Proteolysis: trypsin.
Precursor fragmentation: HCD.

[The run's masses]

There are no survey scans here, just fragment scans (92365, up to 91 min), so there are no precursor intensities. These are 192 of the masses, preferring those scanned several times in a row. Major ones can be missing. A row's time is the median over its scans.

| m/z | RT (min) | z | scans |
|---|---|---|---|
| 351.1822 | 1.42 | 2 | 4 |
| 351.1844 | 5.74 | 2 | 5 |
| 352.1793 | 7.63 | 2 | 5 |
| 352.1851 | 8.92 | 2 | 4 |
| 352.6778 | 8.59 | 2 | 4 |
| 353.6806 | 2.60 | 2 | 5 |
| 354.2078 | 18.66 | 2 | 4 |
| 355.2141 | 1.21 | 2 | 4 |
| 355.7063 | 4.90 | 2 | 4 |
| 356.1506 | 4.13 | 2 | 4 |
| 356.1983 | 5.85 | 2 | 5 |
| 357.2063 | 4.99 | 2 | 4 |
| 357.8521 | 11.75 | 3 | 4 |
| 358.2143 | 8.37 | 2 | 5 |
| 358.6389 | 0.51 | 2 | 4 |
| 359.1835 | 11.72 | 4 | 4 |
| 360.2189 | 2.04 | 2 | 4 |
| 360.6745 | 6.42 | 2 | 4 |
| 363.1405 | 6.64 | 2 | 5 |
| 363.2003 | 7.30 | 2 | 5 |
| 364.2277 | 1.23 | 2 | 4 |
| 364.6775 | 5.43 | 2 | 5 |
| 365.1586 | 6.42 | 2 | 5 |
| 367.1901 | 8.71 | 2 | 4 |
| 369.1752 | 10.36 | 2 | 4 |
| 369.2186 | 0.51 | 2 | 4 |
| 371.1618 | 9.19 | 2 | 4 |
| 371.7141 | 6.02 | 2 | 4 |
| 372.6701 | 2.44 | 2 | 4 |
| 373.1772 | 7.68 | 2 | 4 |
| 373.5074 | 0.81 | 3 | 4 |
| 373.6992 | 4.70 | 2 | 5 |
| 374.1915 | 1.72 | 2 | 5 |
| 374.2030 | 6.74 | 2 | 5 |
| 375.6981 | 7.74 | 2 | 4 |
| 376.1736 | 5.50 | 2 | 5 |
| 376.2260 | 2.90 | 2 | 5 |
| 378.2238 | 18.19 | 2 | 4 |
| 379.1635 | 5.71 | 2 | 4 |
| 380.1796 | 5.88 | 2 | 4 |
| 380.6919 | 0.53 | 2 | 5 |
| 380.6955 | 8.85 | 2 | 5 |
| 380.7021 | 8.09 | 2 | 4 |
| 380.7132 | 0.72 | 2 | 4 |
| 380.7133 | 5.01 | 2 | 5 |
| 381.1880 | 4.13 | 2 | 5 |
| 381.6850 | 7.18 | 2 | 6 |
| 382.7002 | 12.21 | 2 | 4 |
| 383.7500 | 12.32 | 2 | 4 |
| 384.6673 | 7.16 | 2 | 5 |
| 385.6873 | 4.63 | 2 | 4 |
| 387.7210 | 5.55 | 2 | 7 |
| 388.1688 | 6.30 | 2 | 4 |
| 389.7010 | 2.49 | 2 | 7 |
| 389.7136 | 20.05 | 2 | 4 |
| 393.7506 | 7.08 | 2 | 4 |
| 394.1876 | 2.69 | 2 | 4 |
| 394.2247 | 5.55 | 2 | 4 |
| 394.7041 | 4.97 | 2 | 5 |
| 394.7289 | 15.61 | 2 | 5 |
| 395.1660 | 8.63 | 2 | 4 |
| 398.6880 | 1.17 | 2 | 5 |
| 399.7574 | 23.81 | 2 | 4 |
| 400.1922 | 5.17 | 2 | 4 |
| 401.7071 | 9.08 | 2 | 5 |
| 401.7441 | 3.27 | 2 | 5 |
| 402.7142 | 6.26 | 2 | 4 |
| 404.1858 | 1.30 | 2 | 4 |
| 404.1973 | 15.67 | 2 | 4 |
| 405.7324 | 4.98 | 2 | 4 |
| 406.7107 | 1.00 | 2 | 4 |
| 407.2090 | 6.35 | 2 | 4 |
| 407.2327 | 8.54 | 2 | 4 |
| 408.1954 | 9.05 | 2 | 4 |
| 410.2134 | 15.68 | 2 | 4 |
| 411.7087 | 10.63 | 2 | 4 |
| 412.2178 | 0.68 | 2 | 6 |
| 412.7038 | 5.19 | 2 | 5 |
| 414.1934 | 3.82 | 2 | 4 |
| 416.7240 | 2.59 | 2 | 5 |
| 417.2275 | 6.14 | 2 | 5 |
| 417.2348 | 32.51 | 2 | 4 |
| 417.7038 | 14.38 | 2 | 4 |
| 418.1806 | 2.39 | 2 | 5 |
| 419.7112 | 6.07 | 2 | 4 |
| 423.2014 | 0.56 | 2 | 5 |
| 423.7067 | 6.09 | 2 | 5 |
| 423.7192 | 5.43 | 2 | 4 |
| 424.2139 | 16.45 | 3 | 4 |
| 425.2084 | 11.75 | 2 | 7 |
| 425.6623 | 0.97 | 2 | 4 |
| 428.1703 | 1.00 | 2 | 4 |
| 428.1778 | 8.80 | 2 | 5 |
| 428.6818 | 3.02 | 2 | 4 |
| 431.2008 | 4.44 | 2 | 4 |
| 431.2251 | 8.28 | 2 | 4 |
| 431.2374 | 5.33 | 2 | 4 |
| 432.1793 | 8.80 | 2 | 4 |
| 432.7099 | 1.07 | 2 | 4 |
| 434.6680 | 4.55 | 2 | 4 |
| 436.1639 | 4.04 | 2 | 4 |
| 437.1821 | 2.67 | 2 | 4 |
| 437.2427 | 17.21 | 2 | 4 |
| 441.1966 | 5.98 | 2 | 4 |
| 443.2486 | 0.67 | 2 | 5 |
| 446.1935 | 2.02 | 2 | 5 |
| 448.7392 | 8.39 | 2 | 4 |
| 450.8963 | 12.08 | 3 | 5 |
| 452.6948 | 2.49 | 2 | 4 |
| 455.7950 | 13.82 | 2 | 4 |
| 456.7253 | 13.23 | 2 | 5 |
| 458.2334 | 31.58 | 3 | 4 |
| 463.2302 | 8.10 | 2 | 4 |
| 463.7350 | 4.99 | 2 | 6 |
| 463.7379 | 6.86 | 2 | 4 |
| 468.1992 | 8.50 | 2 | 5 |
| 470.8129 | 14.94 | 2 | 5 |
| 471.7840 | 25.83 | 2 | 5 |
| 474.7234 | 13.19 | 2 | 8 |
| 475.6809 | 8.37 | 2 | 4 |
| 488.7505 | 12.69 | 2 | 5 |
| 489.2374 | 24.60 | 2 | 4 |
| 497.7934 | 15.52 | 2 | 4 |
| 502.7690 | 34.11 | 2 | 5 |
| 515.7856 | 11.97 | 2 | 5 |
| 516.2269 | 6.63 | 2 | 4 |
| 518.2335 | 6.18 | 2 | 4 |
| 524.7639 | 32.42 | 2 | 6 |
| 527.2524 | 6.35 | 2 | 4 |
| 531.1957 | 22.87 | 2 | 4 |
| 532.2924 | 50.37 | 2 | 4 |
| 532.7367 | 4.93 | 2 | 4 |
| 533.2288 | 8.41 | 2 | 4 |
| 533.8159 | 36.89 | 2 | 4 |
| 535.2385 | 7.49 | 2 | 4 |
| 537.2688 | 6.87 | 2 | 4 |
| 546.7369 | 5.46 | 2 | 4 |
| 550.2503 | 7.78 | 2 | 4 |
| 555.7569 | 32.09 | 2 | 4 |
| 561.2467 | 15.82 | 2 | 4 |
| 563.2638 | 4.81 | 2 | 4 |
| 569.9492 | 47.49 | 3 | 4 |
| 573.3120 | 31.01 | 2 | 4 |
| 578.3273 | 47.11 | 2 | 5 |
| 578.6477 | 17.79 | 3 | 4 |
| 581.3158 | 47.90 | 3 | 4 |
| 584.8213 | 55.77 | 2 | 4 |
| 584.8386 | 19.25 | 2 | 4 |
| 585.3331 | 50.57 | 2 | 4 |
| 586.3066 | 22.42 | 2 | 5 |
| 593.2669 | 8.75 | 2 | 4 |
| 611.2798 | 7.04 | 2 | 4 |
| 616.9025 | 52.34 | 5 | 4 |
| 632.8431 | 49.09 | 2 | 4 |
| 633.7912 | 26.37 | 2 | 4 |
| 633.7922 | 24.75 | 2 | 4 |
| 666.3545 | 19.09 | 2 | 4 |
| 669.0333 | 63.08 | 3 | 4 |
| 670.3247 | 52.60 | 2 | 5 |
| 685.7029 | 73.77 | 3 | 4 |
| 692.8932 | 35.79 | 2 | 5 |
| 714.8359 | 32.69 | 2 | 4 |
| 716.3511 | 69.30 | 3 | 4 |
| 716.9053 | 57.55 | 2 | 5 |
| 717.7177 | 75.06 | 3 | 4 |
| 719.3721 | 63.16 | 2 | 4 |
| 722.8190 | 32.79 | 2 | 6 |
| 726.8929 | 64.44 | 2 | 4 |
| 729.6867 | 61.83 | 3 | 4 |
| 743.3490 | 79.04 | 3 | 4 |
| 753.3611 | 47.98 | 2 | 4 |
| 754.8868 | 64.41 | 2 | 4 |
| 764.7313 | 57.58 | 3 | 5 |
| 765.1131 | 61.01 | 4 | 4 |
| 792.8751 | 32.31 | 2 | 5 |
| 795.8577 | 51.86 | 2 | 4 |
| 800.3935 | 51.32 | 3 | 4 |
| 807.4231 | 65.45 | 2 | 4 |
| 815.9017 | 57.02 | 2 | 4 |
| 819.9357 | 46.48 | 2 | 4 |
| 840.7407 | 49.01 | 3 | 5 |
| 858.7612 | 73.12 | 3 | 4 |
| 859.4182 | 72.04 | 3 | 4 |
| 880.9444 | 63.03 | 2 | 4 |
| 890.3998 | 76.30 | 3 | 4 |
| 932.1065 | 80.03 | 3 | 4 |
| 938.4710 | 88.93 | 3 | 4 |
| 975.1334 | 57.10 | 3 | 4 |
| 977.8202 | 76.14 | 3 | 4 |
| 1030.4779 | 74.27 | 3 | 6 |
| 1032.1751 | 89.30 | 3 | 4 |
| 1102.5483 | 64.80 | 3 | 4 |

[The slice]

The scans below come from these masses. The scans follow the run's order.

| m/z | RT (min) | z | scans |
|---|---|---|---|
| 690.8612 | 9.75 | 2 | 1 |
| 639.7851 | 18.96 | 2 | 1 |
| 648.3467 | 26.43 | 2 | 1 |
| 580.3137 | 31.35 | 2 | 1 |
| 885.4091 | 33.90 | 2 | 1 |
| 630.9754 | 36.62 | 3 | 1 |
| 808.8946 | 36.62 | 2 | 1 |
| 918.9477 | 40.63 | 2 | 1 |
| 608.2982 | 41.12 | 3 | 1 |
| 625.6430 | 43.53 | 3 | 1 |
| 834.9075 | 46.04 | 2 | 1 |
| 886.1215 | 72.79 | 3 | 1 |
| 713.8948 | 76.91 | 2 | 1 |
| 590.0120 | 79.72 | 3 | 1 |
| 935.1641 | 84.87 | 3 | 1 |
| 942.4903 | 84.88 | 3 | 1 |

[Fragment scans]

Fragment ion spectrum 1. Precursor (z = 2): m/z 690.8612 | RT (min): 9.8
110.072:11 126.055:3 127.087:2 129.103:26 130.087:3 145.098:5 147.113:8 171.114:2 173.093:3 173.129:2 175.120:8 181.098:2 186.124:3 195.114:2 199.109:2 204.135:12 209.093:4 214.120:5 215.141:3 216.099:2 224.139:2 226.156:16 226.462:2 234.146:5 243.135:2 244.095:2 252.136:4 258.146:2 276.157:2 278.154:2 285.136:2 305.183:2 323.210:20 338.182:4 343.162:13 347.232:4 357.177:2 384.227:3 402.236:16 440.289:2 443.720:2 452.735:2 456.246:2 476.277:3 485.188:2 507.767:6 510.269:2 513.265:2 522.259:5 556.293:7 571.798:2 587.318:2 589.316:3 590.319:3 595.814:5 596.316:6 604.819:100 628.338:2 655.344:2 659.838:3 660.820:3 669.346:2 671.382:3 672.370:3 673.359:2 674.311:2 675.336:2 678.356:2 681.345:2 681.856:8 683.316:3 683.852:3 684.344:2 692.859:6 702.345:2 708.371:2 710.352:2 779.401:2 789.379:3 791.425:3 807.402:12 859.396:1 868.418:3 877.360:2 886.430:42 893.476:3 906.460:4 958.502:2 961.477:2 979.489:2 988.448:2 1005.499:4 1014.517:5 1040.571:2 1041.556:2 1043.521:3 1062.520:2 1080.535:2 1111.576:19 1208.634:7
Matches:
1. ATPPKPSGNEPTGK, 99%
Fragment ions: 129.103 is y1-18 | 130.087 is y1-17 | 145.098 is a2 | 147.113 is y1 | 171.114 is internal-TP-28 | 173.093 is b2 | 181.098 is internal-TP-18 | 186.124 is y2-18 | 195.114 is internal-PP | 199.109 is internal-TP | 204.135 is y2 | 216.099 is internal-NE-28 | 226.156 is internal-PK | 244.095 is internal-NE | 252.136 is b3-18 | 305.183 is y3 | 323.210 is internal-PPK | 343.162 is y7-17^2+ | 384.227 is y4-18 | 402.236 is y4 | 443.720 is y9^2+ | 507.767 is y10^2+ | 513.265 is y5-18 | 556.293 is y11^2+ | 595.814 is y12-18^2+ | 596.316 is y12-18^2+ isotope | 604.819 is y12^2+ | 655.344 is y13^2+ | 681.856 is prec-18^2+ | 702.345 is y7 | 789.379 is y8 | 868.418 is y9-18 | 886.430 is y9 | 961.477 is b10-18 | 979.489 is b10 | 1014.517 is y10 | 1111.576 is y11 | 1208.634 is y12

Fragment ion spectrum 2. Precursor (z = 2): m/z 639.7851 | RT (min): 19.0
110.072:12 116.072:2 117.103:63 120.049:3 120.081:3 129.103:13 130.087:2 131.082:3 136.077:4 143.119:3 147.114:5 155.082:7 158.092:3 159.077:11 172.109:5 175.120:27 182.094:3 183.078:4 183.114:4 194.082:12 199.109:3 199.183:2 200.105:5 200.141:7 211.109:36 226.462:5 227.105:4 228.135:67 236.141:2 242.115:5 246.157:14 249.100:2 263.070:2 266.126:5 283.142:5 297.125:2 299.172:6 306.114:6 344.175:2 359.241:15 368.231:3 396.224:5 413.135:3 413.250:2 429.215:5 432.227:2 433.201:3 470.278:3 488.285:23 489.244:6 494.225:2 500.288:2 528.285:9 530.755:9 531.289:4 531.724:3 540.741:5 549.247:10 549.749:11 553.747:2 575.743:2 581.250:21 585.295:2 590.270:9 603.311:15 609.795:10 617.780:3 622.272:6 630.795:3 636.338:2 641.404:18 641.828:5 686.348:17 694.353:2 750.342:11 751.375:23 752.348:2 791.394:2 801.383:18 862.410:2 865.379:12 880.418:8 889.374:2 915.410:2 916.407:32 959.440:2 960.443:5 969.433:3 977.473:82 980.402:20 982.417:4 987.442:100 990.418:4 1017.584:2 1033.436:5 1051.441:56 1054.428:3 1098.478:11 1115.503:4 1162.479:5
Matches:
1. VQADDM[Oxidation]DELAR, 99%
Fragment ions: 158.092 is y1-17 | 175.120 is y1 | 200.141 is a2 | 211.109 is b2-17 | 228.135 is b2 | 246.157 is y2 | 299.172 is b3 | 359.241 is y3 | 470.278 is y4-18 | 488.285 is y4 | 581.250 is y10-18^2+ | 585.295 is y5-18 | 603.311 is y5 | 686.348 is y6-64 | 750.342 is y6 | 865.379 is y7 | 916.407 is y8-64 | 980.402 is y8 | 987.442 is y9-64 | 1033.436 is y9-18 | 1051.441 is y9 | 1115.503 is y10-64 | 1162.479 is y10-17

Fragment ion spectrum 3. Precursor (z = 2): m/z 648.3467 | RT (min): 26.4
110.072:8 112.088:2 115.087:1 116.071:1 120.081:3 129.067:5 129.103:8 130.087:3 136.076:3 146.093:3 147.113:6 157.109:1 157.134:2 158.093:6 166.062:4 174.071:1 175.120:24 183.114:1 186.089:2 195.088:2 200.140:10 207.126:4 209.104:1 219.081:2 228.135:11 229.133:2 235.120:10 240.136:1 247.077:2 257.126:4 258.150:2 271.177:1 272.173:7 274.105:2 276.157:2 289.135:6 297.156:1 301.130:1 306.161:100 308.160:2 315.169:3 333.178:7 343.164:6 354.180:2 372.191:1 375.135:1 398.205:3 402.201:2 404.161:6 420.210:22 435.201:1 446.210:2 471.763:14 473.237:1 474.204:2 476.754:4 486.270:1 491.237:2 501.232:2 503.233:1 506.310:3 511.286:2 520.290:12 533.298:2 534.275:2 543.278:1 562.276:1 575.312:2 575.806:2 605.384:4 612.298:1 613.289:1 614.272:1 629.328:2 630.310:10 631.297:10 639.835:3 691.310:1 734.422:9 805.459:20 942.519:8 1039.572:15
Matches:
1. AGQPHAEVFALR, 99%
Fragment ions: 110.072 is H immonium | 112.088 is R-17 immonium | 120.081 is F immonium | 129.067 is b2 | 157.109 is y1-18 | 158.093 is y1-17 | 175.120 is y1 | 229.133 is a3 | 257.126 is b3 | 271.177 is y2-17 | 354.180 is b4 | 435.201 is internal-PHAE | 471.763 is y8^2+ | 491.237 is b5 | 506.310 is y4 | 511.286 is y9-18^2+ | 520.290 is y9^2+ | 562.276 is b6 | 575.312 is y10-18^2+ | 575.806 is y10-17^2+ | 605.384 is y5 | 639.835 is prec-17^2+ | 734.422 is y6 | 805.459 is y7 | 942.519 is y8 | 1039.572 is y9

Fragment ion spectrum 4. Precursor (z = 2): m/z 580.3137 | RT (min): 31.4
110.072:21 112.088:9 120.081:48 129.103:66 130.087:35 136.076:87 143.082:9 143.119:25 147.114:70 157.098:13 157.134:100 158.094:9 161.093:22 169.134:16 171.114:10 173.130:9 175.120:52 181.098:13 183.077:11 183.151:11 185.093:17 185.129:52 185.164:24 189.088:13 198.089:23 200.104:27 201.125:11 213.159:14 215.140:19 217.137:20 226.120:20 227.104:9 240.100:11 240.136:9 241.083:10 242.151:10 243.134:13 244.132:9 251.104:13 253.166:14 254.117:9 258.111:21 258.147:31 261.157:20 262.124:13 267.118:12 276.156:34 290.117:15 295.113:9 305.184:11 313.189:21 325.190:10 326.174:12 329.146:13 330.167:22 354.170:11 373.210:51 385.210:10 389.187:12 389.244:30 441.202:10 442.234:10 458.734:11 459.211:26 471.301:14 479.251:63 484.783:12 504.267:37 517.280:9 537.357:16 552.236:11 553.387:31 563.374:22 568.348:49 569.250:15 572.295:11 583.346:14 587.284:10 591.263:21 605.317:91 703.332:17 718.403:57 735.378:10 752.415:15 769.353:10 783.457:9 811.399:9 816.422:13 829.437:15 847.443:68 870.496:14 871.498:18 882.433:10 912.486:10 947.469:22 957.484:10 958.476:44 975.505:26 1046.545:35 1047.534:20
Matches:
1. LAQEITDIEK, 99%
Fragment ions: 129.103 is y1-18 | 130.087 is y1-17 | 147.114 is y1 | 157.134 is a2 | 185.129 is b2 | 258.147 is y2-18 | 276.156 is y2 | 313.189 is b3 | 329.146 is internal-AQE | 330.167 is internal-ITD | 389.244 is y3 | 442.234 is b4 | 459.211 is internal-EITD | 479.251 is y8-18^2+ | 504.267 is y4 | 605.317 is y5 | 718.403 is y6 | 829.437 is y7-18 | 847.443 is y7 | 957.484 is y8-18 | 958.476 is y8-17 | 975.505 is y8 | 1046.545 is y9

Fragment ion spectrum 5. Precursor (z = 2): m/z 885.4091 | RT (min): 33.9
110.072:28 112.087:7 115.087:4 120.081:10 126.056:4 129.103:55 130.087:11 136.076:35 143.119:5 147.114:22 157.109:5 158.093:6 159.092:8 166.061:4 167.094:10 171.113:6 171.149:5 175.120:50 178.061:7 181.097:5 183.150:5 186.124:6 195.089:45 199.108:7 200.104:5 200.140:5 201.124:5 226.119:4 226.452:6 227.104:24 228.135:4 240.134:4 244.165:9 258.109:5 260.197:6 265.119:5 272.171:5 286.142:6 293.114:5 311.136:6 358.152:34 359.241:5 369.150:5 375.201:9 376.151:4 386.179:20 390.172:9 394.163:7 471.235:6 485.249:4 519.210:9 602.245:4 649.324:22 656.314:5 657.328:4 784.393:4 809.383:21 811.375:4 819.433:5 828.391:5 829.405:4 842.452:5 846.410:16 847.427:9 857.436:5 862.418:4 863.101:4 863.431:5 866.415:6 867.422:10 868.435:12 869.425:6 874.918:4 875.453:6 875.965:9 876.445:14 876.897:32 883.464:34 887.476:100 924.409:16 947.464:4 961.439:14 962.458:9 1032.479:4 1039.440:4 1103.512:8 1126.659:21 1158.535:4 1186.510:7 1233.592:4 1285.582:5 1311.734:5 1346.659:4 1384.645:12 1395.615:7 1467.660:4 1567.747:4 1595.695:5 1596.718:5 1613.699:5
Matches:
1. RNDVVFDDAAYEAER, 99%
Fragment ions: 112.087 is R-17 immonium | 120.081 is F immonium | 136.076 is Y immonium | 157.109 is y1-18 | 158.093 is y1-17 | 175.120 is y1 | 258.109 is internal-DAA | 369.150 is b3-17 | 375.201 is y3 | 386.179 is b3 | 485.249 is b4 | 809.383 is y7 | 828.391 is b7-18 | 846.410 is b7 | 876.897 is prec-17^2+ | 924.409 is y8 | 961.439 is b8 | 1032.479 is b9 | 1039.440 is y9 | 1103.512 is b10 | 1186.510 is y10 | 1285.582 is y11 | 1384.645 is y12 | 1395.615 is b12 | 1595.695 is b14 | 1613.699 is y14

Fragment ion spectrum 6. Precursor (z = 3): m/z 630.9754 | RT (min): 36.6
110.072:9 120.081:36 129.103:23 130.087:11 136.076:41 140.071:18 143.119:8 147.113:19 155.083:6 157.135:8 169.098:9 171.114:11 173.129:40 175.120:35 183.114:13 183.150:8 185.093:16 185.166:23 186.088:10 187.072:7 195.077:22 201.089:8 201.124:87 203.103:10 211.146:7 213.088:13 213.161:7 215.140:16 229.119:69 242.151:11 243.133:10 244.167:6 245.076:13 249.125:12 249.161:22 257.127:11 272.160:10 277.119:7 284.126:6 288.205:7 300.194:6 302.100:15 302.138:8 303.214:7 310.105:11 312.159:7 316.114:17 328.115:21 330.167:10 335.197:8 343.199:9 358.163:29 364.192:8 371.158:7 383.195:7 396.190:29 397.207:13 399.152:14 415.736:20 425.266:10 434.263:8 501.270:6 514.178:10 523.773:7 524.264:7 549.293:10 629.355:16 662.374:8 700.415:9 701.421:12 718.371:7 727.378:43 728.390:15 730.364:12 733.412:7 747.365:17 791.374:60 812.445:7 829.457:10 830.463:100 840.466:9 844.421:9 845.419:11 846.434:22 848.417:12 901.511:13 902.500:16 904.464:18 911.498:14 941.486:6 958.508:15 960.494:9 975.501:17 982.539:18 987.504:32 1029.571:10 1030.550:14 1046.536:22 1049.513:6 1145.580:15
Matches:
1. ETDADITVAALPM[Oxidation]DEKR, 90%
Fragment ions: 175.120 is y1 | 203.103 is a2 | 213.088 is b2-18 | 303.214 is y2 | 328.115 is b3-18 | 364.192 is y6-64^2+ | 396.190 is y6^2+ | 399.152 is b4-18 | 514.178 is b5-18 | 523.773 is y9^2+ | 727.378 is y6-64 | 791.374 is y6 | 840.466 is y7-64 | 904.464 is y7 | 911.498 is y8-64 | 975.501 is y8 | 982.539 is y9-64 | 1046.536 is y9 | 1145.580 is y10

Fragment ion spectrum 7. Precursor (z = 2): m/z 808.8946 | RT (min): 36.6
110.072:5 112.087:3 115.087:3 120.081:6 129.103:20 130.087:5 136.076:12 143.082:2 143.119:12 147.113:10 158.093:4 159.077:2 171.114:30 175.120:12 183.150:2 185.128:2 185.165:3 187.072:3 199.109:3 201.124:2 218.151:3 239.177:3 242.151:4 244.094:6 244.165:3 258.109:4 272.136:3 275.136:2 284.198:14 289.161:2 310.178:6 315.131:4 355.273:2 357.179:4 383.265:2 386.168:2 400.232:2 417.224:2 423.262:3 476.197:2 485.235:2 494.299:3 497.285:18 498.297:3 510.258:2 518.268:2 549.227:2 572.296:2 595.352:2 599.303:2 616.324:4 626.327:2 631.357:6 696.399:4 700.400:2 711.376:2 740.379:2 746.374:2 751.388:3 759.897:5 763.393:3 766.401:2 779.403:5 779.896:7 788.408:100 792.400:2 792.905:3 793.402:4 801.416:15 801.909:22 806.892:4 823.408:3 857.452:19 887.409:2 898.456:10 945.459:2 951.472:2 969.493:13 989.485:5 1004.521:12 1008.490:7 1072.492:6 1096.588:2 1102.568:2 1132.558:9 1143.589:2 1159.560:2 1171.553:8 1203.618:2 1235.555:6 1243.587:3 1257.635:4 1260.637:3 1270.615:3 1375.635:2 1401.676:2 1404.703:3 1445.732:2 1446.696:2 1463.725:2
Matches:
1. VAADQYASDTTALYK, 99%
Fragment ions: 129.103 is y1-18 | 130.087 is y1-17 | 136.076 is Y immonium | 143.119 is a2 | 147.113 is y1 | 171.114 is b2 | 242.151 is b3 | 258.109 is internal-AAD | 310.178 is y2 | 315.131 is internal-ADQ | 357.179 is b4 | 386.168 is internal-AADQ | 423.262 is y3 | 485.235 is b5 | 494.299 is y4 | 595.352 is y5 | 696.399 is y6 | 898.456 is y8 | 969.493 is y9 | 1132.558 is y10 | 1243.587 is y11-17 | 1375.635 is y12
Looks chimeric with: VALVYGQM[Oxidation]NEPPGAR, 2+, precursor 809.41. Ions: 175.120 is y1 | 284.198 is b3 | 383.265 is b4 | 400.232 is y4 | 497.285 is y5 | 626.327 is y6 | 887.409 is y8 | 1072.492 is y10 | 1235.555 is y11

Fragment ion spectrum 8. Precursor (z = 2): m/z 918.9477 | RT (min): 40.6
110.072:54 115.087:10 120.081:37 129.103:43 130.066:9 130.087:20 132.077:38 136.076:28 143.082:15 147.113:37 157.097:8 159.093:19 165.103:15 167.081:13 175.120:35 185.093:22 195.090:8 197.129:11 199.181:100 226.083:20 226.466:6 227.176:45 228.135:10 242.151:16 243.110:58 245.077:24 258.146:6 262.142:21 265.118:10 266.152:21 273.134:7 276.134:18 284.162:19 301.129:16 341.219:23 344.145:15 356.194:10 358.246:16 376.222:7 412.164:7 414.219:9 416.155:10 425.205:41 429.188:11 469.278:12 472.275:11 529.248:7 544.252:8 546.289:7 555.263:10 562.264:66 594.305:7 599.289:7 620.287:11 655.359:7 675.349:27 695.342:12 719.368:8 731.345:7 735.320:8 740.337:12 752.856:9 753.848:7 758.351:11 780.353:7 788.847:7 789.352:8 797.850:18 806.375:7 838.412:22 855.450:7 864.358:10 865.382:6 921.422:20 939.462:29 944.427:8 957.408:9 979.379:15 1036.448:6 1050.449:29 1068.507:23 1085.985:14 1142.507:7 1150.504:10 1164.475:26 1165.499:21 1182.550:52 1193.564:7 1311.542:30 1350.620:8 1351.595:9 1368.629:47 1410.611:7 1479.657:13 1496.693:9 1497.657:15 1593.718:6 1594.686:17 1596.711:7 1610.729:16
Matches: no reliable match

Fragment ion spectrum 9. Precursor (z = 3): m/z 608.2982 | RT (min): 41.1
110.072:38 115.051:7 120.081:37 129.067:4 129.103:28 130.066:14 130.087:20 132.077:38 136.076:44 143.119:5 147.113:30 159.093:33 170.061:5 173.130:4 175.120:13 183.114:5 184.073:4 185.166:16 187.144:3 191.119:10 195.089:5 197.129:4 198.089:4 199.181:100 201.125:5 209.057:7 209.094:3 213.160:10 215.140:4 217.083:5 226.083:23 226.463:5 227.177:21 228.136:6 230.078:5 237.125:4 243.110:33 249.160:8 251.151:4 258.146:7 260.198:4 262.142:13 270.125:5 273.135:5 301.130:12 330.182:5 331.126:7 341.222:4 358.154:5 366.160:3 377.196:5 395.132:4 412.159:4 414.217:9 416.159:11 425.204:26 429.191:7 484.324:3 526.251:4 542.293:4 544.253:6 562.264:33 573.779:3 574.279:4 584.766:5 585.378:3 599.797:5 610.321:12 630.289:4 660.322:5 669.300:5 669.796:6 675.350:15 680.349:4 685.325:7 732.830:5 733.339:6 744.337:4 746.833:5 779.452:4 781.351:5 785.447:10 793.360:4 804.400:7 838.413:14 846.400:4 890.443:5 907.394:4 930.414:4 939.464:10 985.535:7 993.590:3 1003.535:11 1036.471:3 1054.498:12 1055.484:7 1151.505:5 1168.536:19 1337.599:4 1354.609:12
Matches:
1. LINQWNDTYLHYDK, 99%
Fragment ions: 110.072 is H immonium | 129.103 is y1-18 | 130.087 is y1-17 | 136.076 is Y immonium | 147.113 is y1 | 159.093 is W immonium | 199.181 is a2 | 217.083 is internal-DT | 227.177 is b2 | 228.136 is internal-IN | 230.078 is internal-ND | 243.110 is internal-NQ | 251.151 is internal-LH | 262.142 is y2 | 273.135 is internal-WN-28 | 301.130 is internal-WN | 331.126 is internal-NDT | 341.222 is b3 | 414.217 is internal-YLH | 416.159 is internal-WND | 425.204 is y3 | 429.191 is internal-NQW | 544.253 is y4-18 | 562.264 is y4 | 584.766 is y9^2+ | 669.300 is y10-17^2+ | 669.796 is y10-17^2+ isotope | 675.350 is y5 | 732.830 is y11-18^2+ | 838.413 is y6 | 846.400 is y13-18^2+ | 939.464 is y7 | 1036.471 is y8-18 | 1054.498 is y8 | 1151.505 is y9-17 | 1168.536 is y9 | 1337.599 is y10-17 | 1354.609 is y10

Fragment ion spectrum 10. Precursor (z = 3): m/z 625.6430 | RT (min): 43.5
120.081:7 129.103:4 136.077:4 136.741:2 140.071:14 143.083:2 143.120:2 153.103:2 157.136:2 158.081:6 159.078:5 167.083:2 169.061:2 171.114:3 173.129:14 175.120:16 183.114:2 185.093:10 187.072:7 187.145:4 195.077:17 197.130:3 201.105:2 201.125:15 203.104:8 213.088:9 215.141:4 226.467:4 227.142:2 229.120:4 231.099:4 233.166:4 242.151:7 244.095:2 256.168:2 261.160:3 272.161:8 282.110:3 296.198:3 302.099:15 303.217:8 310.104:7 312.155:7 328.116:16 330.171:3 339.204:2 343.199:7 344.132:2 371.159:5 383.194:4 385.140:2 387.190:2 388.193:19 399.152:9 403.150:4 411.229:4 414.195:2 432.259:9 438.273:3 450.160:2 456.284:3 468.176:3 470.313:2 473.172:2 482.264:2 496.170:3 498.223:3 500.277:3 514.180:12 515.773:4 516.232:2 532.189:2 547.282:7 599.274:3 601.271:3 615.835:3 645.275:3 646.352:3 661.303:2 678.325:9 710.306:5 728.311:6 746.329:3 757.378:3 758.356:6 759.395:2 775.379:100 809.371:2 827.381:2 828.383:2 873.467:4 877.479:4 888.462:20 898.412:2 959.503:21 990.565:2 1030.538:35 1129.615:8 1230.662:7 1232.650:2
Compared with scan 6, the neutral mass is about 16.00 Da lighter. The peaks in common include that scan's y1 and y2. Shifted by that mass, divided by the ion's charge: that scan's y6 to 775.379, y6^2+ to 388.193, y7 to 888.462, y8 to 959.503, y9 to 1030.538.
Matches:
1. ETDADITVAALPMDEKR, 99%
Fragment ions: 143.083 is internal-AA | 143.120 is internal-VA-28 | 159.078 is internal-DA-28 | 171.114 is internal-VA | 173.129 is internal-TV-28 | 175.120 is y1 | 183.114 is internal-TV-18 | 187.072 is internal-DA | 187.145 is internal-IT-28 | 197.130 is internal-IT-18 | 201.125 is internal-TV | 203.104 is a2 | 213.088 is b2-18 | 215.141 is internal-IT | 229.120 is internal-DI | 231.099 is b2 | 242.151 is internal-VAA | 256.168 is internal-AAL | 272.161 is internal-TVA | 302.099 is internal-DAD | 303.217 is y2 | 328.116 is b3-18 | 343.199 is internal-TVAA | 344.132 is internal-PMD | 388.193 is y6^2+ | 399.152 is b4-18 | 403.150 is internal-TDAD | 432.259 is y3 | 473.172 is internal-PMDE | 514.180 is b5-18 | 515.773 is y9^2+ | 532.189 is b5 | 547.282 is y4 | 601.271 is internal-PMDEK | 615.835 is y11^2+ | 645.275 is b6 | 661.303 is y5-17 | 678.325 is y5 | 728.311 is b7-18 | 746.329 is b7 | 757.378 is y6-18 | 758.356 is y6-17 | 775.379 is y6 | 827.381 is b8-18 | 888.462 is y7 | 898.412 is b9-18 | 959.503 is y8 | 1030.538 is y9 | 1129.615 is y10 | 1230.662 is y11

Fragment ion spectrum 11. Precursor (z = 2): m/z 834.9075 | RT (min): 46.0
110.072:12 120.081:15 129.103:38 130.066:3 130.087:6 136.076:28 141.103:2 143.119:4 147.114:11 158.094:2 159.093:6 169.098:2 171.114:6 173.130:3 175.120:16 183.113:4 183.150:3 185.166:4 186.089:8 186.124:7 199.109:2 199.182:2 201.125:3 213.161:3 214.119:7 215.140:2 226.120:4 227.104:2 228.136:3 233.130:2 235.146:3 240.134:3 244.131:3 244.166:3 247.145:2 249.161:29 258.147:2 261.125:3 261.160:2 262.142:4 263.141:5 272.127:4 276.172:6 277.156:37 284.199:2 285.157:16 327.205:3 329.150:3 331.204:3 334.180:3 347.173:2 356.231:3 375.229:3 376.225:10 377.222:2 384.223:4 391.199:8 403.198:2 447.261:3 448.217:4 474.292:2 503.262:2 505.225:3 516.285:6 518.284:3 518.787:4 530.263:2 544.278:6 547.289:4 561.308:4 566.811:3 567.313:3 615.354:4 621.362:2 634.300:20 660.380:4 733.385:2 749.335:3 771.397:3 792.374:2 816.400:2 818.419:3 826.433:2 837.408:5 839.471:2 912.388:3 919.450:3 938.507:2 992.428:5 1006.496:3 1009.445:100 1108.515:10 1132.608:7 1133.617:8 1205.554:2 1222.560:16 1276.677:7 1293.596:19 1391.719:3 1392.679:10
Matches:
1. IYVANVPYDMQAER, 99%
Fragment ions: 136.076 is Y immonium | 143.119 is internal-VA-28 | 158.094 is y1-17 | 171.114 is internal-VA | 175.120 is y1 | 186.089 is internal-AN | 186.124 is internal-NV-28 | 214.119 is internal-NV | 233.130 is internal-PY-28 | 235.146 is internal-YV-28 | 249.161 is a2 | 261.125 is internal-PY | 263.141 is internal-YV | 277.156 is b2 | 285.157 is internal-VAN | 329.150 is internal-QAE | 334.180 is internal-YVA | 376.225 is b3 | 384.223 is internal-VANV | 447.261 is b4 | 503.262 is y4 | 505.225 is y8^2+ | 544.278 is b5-17 | 561.308 is b5 | 634.300 is y5 | 660.380 is b6 | 749.335 is y6 | 912.388 is y7 | 992.428 is y8-17 | 1009.445 is y8 | 1108.515 is y9 | 1222.560 is y10 | 1293.596 is y11 | 1392.679 is y12

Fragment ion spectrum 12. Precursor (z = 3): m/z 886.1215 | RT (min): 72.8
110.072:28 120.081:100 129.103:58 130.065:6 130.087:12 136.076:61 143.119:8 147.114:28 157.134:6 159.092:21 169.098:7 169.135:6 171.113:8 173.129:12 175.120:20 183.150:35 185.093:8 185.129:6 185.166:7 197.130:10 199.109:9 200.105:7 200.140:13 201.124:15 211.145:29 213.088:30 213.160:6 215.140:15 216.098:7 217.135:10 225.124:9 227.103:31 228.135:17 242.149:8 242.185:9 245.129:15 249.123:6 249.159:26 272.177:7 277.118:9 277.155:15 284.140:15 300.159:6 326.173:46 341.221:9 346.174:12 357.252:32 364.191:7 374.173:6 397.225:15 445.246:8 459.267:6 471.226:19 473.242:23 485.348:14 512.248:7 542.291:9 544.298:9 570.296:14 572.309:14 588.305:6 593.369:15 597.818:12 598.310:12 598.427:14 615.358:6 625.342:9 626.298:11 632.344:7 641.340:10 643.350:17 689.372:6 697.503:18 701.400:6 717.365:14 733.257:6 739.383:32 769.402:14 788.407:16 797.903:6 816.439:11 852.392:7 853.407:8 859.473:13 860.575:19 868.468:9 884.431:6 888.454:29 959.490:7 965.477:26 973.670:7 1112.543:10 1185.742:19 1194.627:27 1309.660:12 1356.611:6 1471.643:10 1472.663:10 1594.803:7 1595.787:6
Matches:
1. IPWIDNPEFEDDPDLYVLKPIK, 98%
Fragment ions: 120.081 is F immonium | 129.103 is y1-18 | 130.087 is y1-17 | 136.076 is Y immonium | 147.114 is y1 | 159.092 is W immonium | 183.150 is a2 | 211.145 is b2 | 242.185 is y2-18 | 326.173 is internal-PDL | 357.252 is y3 | 374.173 is internal-PEF | 397.225 is b3 | 485.348 is y4 | 588.305 is internal-PDLYV | 593.369 is y10^2+ | 598.427 is y5 | 625.342 is b5 | 626.298 is internal-PWIDN | 697.503 is y6 | 739.383 is b6 | 860.575 is y7 | 959.490 is y16^2+ | 965.477 is b8 | 1112.543 is b9 | 1185.742 is y10 | 1356.611 is b11 | 1471.643 is b12

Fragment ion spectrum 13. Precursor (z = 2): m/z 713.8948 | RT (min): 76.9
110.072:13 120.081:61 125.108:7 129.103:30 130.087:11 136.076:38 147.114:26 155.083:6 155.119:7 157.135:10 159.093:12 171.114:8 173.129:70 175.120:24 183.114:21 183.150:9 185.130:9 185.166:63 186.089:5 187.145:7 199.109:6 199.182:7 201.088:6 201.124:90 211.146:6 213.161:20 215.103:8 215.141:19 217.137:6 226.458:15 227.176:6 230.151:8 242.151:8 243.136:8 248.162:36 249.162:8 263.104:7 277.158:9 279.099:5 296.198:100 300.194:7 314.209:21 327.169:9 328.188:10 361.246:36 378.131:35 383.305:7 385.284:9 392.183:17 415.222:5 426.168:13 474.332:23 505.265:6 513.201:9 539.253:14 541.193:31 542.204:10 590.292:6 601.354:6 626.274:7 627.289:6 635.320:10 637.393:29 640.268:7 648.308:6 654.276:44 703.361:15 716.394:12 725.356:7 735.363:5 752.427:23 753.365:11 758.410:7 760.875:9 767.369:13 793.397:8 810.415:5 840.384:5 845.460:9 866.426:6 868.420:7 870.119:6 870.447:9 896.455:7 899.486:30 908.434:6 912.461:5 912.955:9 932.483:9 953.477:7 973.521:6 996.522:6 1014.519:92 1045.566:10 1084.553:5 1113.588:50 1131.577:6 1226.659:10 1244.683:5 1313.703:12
Matches:
1. LSLVDFDYLITK, 99%
Fragment ions: 120.081 is F immonium | 129.103 is y1-18 | 130.087 is y1-17 | 136.076 is Y immonium | 147.114 is y1 | 173.129 is a2 | 183.114 is b2-18 | 185.166 is internal-LV-28 | 187.145 is internal-IT-28 | 199.182 is internal-LI-28 | 201.124 is b2 | 213.161 is internal-LV | 215.103 is internal-VD | 215.141 is internal-IT | 227.176 is internal-LI | 230.151 is y2-18 | 248.162 is y2 | 249.162 is internal-YL-28 | 263.104 is internal-DF | 277.158 is internal-YL | 279.099 is internal-DY | 296.198 is b3-18 | 300.194 is internal-SLV | 314.209 is b3 | 328.188 is internal-LVD | 361.246 is y3 | 378.131 is internal-DFD | 392.183 is internal-DYL | 415.222 is internal-SLVD | 426.168 is internal-FDY | 474.332 is y4 | 505.265 is internal-DYLI | 539.253 is internal-FDYL | 541.193 is internal-DFDY | 637.393 is y5 | 752.427 is y6 | 899.486 is y7 | 1014.519 is y8 | 1113.588 is y9 | 1313.703 is y11

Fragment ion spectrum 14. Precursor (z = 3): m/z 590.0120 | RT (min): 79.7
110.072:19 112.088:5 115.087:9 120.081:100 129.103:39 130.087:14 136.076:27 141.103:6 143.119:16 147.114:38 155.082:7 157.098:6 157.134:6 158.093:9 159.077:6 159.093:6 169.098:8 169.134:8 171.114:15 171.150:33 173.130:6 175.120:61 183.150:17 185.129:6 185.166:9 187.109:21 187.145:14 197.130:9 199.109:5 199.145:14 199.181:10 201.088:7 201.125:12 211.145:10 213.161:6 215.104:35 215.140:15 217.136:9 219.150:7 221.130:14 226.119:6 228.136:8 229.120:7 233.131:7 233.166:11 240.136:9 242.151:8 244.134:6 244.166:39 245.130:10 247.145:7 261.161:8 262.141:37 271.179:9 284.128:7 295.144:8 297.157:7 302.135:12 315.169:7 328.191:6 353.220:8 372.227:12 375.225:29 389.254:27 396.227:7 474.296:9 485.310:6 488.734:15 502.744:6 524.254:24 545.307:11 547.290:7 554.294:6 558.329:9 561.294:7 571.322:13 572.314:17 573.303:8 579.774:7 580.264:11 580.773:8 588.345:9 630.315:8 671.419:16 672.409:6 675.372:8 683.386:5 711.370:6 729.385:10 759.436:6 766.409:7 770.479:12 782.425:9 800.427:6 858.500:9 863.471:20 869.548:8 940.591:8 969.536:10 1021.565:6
Matches:
1. VVDGSSLAVAVVLNSIPK, 95%
2. VVDGSSLAVAVVINSIPK, 5%
The sequence fits with Ile and with Leu.
Fragment ions under the best match: 129.103 is y1-18 | 130.087 is y1-17 | 147.114 is y1 | 171.150 is a2 | 199.145 is b2 | 244.166 is y2 | 558.329 is y5 | 671.419 is y6 | 711.370 is b8-18 | 729.385 is b8 | 770.479 is y7 | 869.548 is y8 | 940.591 is y9

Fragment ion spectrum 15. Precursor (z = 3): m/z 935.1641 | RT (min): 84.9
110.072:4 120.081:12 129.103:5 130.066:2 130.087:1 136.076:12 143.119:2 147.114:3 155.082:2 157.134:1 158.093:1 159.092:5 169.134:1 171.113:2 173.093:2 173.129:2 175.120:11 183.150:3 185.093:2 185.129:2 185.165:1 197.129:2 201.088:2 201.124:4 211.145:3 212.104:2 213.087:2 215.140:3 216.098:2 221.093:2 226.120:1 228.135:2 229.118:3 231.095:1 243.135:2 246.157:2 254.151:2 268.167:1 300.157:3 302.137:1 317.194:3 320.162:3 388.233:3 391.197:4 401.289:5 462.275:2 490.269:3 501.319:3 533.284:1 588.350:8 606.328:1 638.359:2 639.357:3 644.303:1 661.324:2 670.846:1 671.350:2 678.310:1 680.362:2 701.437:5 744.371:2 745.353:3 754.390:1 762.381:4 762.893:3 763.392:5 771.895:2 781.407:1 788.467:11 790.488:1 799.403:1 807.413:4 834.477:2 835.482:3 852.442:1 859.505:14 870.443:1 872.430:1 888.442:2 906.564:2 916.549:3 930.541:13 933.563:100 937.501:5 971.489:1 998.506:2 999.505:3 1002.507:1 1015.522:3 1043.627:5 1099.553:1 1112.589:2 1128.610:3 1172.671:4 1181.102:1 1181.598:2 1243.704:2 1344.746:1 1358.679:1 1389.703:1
Matches:
1. YGVAVGNTPGVLTETTAELAASLSLAAAR, 99%
Fragment ions: 136.076 is Y immonium | 158.093 is y1-17 | 175.120 is y1 | 221.093 is b2 | 228.135 is internal-GVA | 246.157 is y2 | 254.151 is internal-PGV | 302.137 is internal-TAE | 317.194 is y3 | 320.162 is b3 | 388.233 is y4 | 391.197 is b4 | 462.275 is a5 | 490.269 is b5 | 501.319 is y5 | 588.350 is y6 | 644.303 is b7-17 | 701.437 is y7 | 744.371 is b8-18 | 745.353 is b8-17 | 762.381 is b8 | 788.467 is y8 | 859.505 is y9 | 930.541 is y10 | 998.506 is b11-17 | 1015.522 is b11 | 1043.627 is y11 | 1128.610 is b12 | 1172.671 is y12 | 1243.704 is y13 | 1344.746 is y14

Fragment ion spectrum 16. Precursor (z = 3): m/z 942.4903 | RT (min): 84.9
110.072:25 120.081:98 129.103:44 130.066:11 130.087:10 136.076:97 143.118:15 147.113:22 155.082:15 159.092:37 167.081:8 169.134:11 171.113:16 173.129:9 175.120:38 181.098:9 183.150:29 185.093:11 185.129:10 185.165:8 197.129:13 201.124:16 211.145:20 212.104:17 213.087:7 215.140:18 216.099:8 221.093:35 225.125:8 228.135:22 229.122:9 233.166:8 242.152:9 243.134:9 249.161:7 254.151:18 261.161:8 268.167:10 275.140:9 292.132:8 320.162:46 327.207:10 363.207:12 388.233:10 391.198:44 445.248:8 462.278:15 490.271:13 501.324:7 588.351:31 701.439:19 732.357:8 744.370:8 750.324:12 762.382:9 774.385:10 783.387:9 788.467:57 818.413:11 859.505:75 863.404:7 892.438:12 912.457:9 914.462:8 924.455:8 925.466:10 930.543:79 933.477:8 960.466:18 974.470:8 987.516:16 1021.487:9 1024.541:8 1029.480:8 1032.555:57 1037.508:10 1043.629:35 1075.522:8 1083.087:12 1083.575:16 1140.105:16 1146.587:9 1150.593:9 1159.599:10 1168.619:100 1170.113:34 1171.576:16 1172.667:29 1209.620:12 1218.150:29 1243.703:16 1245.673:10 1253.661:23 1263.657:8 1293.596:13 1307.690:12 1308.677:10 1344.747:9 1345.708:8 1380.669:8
Matches: unassigned

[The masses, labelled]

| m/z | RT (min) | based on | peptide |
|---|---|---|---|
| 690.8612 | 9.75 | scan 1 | ATPPKPSGNEPTGK |
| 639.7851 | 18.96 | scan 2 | VQADDM[Oxidation]DELAR |
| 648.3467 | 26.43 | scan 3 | AGQPHAEVFALR |
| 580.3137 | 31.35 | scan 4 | LAQEITDIEK |
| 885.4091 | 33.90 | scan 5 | RNDVVFDDAAYEAER |
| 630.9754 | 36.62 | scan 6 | ETDADITVAALPM[Oxidation]DEKR |
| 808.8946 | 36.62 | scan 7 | VAADQYASDTTALYK |
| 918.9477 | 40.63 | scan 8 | not assigned |
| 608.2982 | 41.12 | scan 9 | LINQWNDTYLHYDK |
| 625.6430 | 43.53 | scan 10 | ETDADITVAALPMDEKR |
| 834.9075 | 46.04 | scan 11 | IYVANVPYDMQAER |
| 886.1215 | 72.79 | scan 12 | IPWIDNPEFEDDPDLYVLKPIK |
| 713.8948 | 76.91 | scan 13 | LSLVDFDYLITK |
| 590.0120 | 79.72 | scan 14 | VVDGSSLAVAVVLNSIPK |
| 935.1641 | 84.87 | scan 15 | YGVAVGNTPGVLTETTAELAASLSLAAAR |
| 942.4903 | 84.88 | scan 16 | not assigned |